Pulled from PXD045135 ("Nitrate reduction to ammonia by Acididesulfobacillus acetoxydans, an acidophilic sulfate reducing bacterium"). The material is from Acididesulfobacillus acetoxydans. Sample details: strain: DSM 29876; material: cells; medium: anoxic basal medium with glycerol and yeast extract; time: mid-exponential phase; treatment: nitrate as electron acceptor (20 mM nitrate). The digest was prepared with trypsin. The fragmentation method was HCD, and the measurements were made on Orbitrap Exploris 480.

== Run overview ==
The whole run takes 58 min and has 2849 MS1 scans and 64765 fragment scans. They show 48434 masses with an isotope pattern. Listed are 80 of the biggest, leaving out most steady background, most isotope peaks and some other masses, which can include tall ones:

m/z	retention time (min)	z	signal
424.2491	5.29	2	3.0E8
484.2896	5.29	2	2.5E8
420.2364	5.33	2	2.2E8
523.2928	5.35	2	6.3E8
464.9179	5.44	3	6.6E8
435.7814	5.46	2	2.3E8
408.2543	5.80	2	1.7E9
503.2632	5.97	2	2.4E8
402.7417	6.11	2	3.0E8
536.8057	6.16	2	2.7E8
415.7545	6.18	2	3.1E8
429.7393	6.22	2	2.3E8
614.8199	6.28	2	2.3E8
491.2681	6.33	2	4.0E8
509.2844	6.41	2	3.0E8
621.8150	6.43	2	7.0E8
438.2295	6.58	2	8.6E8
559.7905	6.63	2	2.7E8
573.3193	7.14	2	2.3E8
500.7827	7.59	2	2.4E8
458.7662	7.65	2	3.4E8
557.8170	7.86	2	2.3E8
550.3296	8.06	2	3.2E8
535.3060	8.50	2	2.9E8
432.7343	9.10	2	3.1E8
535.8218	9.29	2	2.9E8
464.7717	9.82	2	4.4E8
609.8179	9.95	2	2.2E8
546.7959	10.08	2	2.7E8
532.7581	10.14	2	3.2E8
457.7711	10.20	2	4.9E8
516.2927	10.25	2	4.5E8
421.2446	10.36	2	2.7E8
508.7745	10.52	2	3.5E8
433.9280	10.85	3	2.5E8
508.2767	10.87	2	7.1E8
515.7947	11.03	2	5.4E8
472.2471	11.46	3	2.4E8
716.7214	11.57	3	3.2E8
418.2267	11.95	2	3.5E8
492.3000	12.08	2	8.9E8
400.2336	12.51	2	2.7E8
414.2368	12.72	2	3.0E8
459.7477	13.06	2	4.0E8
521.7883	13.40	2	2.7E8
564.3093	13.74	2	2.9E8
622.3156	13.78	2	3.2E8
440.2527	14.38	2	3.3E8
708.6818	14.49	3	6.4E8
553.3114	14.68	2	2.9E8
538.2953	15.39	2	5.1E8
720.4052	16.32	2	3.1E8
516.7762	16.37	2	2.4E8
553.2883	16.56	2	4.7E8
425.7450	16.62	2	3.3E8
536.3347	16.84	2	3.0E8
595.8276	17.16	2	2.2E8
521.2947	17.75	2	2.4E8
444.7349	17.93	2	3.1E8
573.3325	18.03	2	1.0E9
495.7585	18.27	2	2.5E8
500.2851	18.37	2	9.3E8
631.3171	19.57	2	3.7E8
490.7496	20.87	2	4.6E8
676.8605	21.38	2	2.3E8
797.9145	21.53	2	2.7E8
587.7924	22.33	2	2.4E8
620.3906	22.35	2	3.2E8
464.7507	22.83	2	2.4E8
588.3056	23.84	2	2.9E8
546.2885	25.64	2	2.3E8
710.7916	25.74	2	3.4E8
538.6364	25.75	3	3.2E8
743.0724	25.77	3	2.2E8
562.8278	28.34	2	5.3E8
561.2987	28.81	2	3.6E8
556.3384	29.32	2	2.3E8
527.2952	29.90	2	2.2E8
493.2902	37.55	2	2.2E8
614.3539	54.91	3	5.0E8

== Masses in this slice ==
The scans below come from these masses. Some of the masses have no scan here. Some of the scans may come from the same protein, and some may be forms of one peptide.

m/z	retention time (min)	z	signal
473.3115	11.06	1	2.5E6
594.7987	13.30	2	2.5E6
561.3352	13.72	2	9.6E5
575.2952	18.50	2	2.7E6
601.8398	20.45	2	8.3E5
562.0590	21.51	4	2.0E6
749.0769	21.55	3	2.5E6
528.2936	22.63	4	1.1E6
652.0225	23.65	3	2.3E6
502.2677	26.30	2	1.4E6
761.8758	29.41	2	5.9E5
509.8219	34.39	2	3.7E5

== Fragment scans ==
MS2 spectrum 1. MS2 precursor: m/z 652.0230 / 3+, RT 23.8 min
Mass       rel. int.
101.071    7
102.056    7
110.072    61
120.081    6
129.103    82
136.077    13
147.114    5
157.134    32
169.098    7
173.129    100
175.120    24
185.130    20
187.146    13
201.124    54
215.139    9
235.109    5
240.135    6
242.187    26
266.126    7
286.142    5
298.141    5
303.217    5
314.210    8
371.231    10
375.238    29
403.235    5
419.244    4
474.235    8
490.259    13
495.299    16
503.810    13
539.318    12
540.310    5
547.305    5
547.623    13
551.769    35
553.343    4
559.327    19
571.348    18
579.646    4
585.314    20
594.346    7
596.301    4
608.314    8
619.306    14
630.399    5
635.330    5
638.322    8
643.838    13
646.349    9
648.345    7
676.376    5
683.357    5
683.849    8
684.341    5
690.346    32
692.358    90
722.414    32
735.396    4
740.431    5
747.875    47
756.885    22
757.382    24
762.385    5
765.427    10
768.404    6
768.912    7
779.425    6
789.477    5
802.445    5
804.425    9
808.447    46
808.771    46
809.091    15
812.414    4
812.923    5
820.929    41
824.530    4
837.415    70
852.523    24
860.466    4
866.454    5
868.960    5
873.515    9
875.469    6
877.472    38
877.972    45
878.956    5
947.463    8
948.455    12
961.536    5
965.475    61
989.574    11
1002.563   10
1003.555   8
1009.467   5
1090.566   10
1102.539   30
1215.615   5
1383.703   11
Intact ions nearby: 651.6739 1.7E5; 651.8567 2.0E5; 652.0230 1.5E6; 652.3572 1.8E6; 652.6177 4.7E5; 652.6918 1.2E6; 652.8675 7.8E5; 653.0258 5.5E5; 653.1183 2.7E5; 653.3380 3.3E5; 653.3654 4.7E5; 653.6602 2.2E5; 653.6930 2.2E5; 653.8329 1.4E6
Sequence: SILKEPAIHQFAEDSIR (99%)
Peak identities:
175.12	y1
375.24	y3
490.26	y4
619.31	y5
690.35	y6
837.42	y7
965.48	y8
1102.54	y9
551.77	y9^2
1215.62	y10
608.31	y10^2
643.84	y11^2
1383.70	y12
692.36	y12^2
756.89	y13^2
820.93	y14^2
547.62	y14^3
877.47	y15^2
585.31	y15^3
201.12	b2
314.21	b3
571.35	b5
852.52	b8
989.57	b9
495.30	b9^2
559.33	b10^2
947.46	y8-H2O
948.46	y8-NH3
474.24	y8-H2O^2
683.36	y12-H2O^2
683.85	y12-NH3^2
747.88	y13-H2O^2
812.41	y14-NH3^2
868.96	y15-NH3^2
553.34	b5-H2O
722.41	b7-NH3
173.13	a2
824.53	a8
646.35	p-NH3^3
157.13	int AI-CO
169.10	int PA
185.13	int AI
242.19	int LK
266.13	int HQ
298.14	int EPA
371.23	int LKE
419.24	int PAIH
547.31	int PAIHQ
101.07	Q immonium
102.06	E immonium
110.07	H immonium
120.08	F immonium
757.38	y13^2 13C
812.92	y14-NH3^2 13C
877.97	y15^2 13C

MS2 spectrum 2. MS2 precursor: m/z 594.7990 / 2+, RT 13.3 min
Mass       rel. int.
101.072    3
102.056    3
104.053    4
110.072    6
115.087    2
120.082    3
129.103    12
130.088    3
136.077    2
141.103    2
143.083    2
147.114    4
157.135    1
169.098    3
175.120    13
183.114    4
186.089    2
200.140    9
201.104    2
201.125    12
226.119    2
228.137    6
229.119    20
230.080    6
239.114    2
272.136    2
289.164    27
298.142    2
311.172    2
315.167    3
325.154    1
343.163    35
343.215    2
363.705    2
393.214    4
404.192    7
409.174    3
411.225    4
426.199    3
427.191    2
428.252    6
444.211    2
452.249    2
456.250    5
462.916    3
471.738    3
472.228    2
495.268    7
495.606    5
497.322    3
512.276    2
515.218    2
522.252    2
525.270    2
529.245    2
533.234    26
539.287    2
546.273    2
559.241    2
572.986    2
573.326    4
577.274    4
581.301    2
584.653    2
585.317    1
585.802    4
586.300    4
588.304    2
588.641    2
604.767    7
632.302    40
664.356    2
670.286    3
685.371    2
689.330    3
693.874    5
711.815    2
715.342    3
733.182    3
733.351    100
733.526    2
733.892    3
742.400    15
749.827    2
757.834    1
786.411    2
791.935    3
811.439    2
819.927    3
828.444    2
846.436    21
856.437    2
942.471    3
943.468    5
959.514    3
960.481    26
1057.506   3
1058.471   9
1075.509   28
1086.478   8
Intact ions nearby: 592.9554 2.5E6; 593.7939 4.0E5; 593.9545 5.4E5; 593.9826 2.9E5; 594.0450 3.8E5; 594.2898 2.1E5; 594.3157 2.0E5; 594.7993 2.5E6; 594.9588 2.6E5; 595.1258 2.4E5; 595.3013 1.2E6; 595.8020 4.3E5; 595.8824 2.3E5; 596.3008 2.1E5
Sequence: IDNLTVEDNR (99%)
Peak identities:
175.12	y1
289.16	y2
404.19	y3
533.23	y4
632.30	y5
733.35	y6
846.44	y7
960.48	y8
1075.51	y9
229.12	b2
343.16	b3
456.25	b4
272.14	y2-NH3
515.22	y4-H2O
715.34	y6-H2O
942.47	y8-H2O
471.74	y8-H2O^2
472.23	y8-NH3^2
1057.51	y9-H2O
325.15	b3-H2O
539.29	b5-H2O
201.13	a2
315.17	a3
428.25	a4
200.14	int NL-CO
228.14	int NL
230.08	int DN
444.21	int DNLT
102.06	E immonium

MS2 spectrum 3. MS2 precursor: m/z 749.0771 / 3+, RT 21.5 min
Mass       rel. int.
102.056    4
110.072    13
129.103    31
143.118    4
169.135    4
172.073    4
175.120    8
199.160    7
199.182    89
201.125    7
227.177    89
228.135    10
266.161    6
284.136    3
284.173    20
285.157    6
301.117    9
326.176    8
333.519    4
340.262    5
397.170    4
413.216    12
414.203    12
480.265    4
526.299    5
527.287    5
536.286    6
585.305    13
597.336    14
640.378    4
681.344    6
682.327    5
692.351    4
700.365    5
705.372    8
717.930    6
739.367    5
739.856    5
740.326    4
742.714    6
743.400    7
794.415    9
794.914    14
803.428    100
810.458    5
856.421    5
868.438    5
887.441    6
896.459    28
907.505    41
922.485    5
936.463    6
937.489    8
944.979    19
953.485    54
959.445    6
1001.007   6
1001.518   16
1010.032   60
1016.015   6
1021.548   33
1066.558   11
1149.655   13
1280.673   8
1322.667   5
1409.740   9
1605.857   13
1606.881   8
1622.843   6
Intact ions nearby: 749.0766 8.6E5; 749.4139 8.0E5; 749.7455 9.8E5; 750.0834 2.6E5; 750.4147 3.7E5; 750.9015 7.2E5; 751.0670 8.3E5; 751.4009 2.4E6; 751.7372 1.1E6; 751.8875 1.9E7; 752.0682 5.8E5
Sequence: ILINGEPVEMKNPNVAIEHK (99%)
Peak identities:
284.17	y2
413.22	y3
526.30	y4
597.34	y5
810.46	y7
907.51	y8
1021.55	y9
1149.66	y10
1280.67	y11
1409.74	y12
705.37	y12^2
1605.86	y14
803.43	y14^2
896.46	y16^2
953.49	y17^2
1010.03	y18^2
1066.56	y19^2
227.18	b2
340.26	b3
640.38	b6
129.10	y1-H2O
266.16	y2-H2O
794.42	y14-H2O^2
794.91	y14-NH3^2
887.44	y16-H2O^2
944.98	y17-NH3^2
1001.01	y18-H2O^2
1001.52	y18-NH3^2
199.18	a2
743.40	p-NH3^3
172.07	int NG
228.14	int IN
285.16	int ING
301.12	int NGE
414.20	int INGE
102.06	E immonium
110.07	H immonium

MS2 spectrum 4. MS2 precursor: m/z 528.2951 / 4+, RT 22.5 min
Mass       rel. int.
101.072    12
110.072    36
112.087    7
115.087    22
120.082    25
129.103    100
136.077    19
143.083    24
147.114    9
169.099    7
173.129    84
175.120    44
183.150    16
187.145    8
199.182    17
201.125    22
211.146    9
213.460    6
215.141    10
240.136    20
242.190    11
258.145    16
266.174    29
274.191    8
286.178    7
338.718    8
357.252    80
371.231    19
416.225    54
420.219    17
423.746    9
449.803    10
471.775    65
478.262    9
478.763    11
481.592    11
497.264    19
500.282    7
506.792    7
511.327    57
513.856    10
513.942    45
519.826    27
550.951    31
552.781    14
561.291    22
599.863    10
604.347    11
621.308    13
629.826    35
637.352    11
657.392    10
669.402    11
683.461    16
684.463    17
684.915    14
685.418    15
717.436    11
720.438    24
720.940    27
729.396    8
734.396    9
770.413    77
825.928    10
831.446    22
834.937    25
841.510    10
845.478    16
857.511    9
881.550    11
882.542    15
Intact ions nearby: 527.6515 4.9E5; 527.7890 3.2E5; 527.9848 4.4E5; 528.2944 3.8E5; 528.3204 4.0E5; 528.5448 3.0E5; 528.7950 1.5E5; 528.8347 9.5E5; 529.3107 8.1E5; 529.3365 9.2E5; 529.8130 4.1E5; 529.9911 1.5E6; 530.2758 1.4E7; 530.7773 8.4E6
Relative to scan 1, the neutral mass is about 156.10 Da heavier. Shared peaks include scan 1's b2 and y1. Shifted by that mass, divided by the ion's charge: scan 1's y9^2 to 629.83 (y10^2 here), y12^2 to 770.41 (y13^2 here), y13^2 to 834.94 (y14^2 here), y15^3 to 637.35 (y16^3 here).
Sequence: SILKEPAIHQFAEDSIRR (99%)
Peak identities:
175.12	y1
266.17	y4^2
497.26	y8^2
561.29	y9^2
629.83	y10^2
420.22	y10^3
481.59	y12^3
770.41	y13^2
513.94	y13^3
834.94	y14^2
637.35	y16^3
478.26	y16^4
201.13	b2
286.18	b5^2
552.78	y9-NH3^2
621.31	y10-NH3^2
825.93	y14-H2O^2
173.13	a2
371.23	int LKE
101.07	Q immonium
110.07	H immonium
112.09	R-NH3 immonium
120.08	F immonium

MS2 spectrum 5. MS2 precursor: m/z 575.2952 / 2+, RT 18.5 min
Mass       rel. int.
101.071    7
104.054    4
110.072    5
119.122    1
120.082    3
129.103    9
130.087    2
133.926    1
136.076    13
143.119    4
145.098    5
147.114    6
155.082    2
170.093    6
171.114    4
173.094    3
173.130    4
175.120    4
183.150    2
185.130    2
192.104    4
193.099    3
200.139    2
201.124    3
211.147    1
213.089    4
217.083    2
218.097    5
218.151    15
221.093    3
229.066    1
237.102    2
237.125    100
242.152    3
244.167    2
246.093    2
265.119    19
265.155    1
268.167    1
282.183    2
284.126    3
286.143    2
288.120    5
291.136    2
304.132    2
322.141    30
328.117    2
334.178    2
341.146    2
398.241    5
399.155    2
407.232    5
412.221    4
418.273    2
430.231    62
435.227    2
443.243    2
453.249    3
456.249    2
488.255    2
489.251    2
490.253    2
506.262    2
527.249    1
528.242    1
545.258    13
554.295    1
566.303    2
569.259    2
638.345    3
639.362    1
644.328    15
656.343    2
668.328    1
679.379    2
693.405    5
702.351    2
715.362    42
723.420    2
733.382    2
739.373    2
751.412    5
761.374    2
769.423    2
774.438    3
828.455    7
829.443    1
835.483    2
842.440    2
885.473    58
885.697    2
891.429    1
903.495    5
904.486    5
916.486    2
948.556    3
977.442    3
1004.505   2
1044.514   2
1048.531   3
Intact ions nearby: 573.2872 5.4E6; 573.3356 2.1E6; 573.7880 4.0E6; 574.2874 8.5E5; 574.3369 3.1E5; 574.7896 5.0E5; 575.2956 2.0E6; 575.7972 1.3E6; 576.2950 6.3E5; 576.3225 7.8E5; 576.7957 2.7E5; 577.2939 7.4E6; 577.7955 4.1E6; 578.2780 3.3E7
Sequence: TYGLAVDPDAK (99%)
Peak identities:
147.11	y1
218.15	y2
430.23	y4
545.26	y5
644.33	y6
715.36	y7
828.46	y8
885.47	y9
443.24	y9^2
1048.53	y10
265.12	b2
322.14	b3
435.23	b4
506.26	b5
129.10	y1-H2O
130.09	y1-NH3
200.14	y2-H2O
201.12	y2-NH3
412.22	y4-H2O
527.25	y5-H2O
304.13	b3-H2O
488.26	b5-H2O
702.35	b7-H2O
237.13	a2
407.23	a4
143.12	int GL-CO
171.11	int GL
185.13	int LA
193.10	int YG-CO
213.09	int DP
221.09	int YG
242.15	int GLA
284.13	int PDA
286.14	int AVD
328.12	int DPD
334.18	int YGL
399.16	int DPDA
136.08	Y immonium

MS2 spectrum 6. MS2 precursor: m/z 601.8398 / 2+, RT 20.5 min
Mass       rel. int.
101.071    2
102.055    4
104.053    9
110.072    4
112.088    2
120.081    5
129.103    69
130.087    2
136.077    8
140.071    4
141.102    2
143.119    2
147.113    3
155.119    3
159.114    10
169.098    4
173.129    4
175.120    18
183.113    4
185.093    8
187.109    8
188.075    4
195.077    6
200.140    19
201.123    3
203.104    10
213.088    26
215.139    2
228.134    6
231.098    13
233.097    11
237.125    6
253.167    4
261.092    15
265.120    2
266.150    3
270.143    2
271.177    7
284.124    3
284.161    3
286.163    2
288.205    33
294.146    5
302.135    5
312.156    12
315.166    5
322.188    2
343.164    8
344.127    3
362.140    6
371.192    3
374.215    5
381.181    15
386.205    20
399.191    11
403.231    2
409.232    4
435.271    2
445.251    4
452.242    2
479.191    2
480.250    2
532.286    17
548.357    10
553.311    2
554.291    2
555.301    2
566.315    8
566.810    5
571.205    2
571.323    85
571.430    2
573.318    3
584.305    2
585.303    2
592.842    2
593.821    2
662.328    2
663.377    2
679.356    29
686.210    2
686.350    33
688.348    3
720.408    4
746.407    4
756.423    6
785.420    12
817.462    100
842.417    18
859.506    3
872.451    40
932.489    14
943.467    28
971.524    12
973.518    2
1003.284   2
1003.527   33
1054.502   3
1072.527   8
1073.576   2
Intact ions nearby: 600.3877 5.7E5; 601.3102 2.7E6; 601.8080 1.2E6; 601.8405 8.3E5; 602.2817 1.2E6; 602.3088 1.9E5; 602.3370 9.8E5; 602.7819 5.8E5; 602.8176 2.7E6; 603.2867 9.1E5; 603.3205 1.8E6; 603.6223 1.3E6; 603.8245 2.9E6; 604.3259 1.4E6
Sequence: AKADPGDIIFR (90%)
Peak identities:
175.12	y1
322.19	y2
435.27	y3
548.36	y4
663.38	y5
720.41	y6
817.46	y7
409.23	y7^2
932.49	y8
1003.53	y9
566.32	y10^2
200.14	b2
271.18	b3
386.21	b4
183.11	b2-NH3
253.17	b3-H2O
284.12	int ADP
315.17	int KAD
112.09	R-NH3 immonium
120.08	F immonium
Likely also present: ETVSVDPADLR, 2+, precursor 601.31. Ions: b2 231.10, y2 288.21, y3 403.23, y5 571.32, y6 686.35, y7 785.42, y8 872.45, y9 971.52

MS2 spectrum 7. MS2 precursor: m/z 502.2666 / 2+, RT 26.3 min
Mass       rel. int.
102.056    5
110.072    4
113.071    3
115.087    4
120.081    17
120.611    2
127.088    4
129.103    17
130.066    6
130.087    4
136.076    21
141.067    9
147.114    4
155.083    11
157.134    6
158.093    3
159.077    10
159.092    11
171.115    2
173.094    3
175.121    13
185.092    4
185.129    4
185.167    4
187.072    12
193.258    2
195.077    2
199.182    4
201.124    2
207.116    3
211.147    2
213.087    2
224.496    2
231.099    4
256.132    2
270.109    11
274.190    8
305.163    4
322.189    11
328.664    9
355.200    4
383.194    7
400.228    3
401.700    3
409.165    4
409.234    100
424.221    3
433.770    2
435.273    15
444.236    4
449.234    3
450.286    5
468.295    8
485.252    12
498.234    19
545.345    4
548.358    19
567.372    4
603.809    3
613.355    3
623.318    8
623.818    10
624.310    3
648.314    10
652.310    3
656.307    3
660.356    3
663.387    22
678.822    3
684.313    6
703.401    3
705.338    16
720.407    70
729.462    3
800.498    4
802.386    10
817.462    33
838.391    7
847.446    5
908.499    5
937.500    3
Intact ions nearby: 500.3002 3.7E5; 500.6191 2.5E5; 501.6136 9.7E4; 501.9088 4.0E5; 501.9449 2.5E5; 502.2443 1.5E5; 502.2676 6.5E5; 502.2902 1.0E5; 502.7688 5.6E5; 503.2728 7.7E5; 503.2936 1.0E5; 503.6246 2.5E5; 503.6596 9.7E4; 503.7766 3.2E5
Compared with scan 6, this peptide measures about 199.15 Da lighter. Shared peaks include scan 6's y1, y2, y3, y4, y5, y6, y7 and y7^2.
Sequence: ADPGDIIFR (99%)
Peak identities:
175.12	y1
322.19	y2
435.27	y3
548.36	y4
663.39	y5
720.41	y6
817.46	y7
409.23	y7^2
187.07	b2
158.09	y1-NH3
305.16	y2-NH3
400.23	y7-H2O^2
159.08	a2
256.13	a3
127.09	int PG-CO
155.08	int PG
185.09	int DP-CO
213.09	int DP
270.11	int DPG
383.19	int PGDI
120.08	F immonium

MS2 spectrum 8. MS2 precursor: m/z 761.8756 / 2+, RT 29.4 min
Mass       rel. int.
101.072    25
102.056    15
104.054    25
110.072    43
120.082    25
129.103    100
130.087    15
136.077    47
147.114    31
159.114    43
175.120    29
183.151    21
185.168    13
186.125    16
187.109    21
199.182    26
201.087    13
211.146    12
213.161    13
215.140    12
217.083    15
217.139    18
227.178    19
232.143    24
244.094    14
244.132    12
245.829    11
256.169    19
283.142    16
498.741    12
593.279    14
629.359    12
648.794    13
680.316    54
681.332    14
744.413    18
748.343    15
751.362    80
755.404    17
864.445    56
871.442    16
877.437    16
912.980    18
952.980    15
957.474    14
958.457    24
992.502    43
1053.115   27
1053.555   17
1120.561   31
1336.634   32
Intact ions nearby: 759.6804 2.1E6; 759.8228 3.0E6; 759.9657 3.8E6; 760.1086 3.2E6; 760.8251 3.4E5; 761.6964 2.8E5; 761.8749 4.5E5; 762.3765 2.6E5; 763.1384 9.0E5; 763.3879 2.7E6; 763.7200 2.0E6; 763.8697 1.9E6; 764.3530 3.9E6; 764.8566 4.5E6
Sequence: SVSEQQLASMMVGR (99%)
Peak identities:
175.12	y1
232.14	y2
593.28	y5
680.32	y6
751.36	y7
864.45	y8
992.50	y9
1120.56	y10
1336.63	y12
187.11	b2
159.11	a2
101.07	Q immonium
102.06	E immonium
104.05	M immonium

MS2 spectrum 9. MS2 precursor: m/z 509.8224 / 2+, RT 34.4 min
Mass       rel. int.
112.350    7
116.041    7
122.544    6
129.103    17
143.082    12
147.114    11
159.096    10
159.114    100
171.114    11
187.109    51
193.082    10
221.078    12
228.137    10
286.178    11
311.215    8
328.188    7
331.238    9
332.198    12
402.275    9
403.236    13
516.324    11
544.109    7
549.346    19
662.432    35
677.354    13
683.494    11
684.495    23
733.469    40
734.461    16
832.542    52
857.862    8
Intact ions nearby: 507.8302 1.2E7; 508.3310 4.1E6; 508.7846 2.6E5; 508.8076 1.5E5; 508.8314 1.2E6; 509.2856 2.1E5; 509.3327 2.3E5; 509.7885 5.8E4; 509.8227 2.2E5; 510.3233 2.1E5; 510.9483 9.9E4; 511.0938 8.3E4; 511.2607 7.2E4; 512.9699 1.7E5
Sequence: SVVALFALAK (99%)
Peak identities:
147.11	y1
331.24	y3
402.28	y4
549.35	y5
662.43	y6
733.47	y7
832.54	y8
187.11	b2
286.18	b3
129.10	y1-H2O
159.11	a2
171.11	int VA
332.20	int ALF
403.24	int ALFA

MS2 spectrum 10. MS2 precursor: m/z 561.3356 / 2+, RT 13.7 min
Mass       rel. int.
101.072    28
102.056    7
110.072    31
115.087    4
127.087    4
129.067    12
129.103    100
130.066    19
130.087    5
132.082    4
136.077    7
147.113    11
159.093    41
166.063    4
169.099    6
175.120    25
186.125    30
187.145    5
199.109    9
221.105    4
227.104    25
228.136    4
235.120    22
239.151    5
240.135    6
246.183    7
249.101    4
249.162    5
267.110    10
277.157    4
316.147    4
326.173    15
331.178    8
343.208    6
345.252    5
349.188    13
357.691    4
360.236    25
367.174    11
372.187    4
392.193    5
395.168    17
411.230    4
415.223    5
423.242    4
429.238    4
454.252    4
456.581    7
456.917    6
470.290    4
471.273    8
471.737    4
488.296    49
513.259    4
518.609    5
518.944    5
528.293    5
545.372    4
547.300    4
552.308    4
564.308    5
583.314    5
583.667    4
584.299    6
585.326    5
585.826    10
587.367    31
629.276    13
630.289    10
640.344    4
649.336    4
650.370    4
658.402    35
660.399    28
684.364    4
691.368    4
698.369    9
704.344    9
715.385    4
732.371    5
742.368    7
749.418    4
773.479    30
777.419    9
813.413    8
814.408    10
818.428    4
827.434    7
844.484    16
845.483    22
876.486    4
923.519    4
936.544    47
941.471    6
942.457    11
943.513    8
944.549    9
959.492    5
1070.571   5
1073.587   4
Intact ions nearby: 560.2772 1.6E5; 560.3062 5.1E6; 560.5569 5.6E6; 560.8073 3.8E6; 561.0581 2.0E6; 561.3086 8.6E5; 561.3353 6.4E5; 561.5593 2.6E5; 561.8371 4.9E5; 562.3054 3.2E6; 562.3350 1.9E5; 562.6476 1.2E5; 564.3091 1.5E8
Sequence: GKYIDTVVVK (99%)
Peak identities:
147.11	y1
246.18	y2
345.25	y3
545.37	y5
660.40	y6
773.48	y7
936.54	y8
186.13	b2
349.19	b3
777.42	b7
876.49	b8
129.10	y1-H2O
130.09	y1-NH3
169.10	b2-NH3
331.18	b3-H2O
749.42	a7
136.08	Y immonium
Likely also present: GAEHPHLAQKPEVWAVQGKR, 4+, precursor 560.31. Ions: b2 129.07, y1 175.12, y3 360.24, b4 395.17, y4 488.30, y5 587.37, y6 658.40, b7 742.37, y7 844.48

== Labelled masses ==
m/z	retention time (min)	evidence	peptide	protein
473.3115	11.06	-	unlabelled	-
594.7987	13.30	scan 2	IDNLTVEDNR	ABC transporter (A0A8S0W3B1)
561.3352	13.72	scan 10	GKYIDTVVVK	ABC transporter (A0A8S0W3B1)
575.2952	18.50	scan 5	TYGLAVDPDAK	ABC transporter (A0A8S0W3B1)
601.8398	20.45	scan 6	AKADPGDIIFR	ABC transporter (A0A8S0W3B1)
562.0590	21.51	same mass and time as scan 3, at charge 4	ILINGEPVEMKNPNVAIEHK	ABC transporter (A0A8S0W3B1)
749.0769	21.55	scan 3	ILINGEPVEMKNPNVAIEHK	ABC transporter (A0A8S0W3B1)
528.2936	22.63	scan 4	SILKEPAIHQFAEDSIRR	ABC transporter (A0A8S0W3B1)
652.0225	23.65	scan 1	SILKEPAIHQFAEDSIR	ABC transporter (A0A8S0W3B1)
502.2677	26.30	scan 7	ADPGDIIFR	ABC transporter (A0A8S0W3B1)
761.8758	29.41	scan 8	SVSEQQLASMMVGR	ABC transporter (A0A8S0W3B1)
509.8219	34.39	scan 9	SVVALFALAK	Uroporphyrinogen decarboxylase (A0A8S0WN06)

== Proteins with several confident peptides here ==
- Scans 1, 2, 3, 4, 5, 6, 7, 8 and 10: 9 peptides of ABC transporter (DEACI_0589, A0A8S0W3B1). These scans cover residues 65-84, 132-142, 221-244, 253-273 and 375-392 of its 512 residues.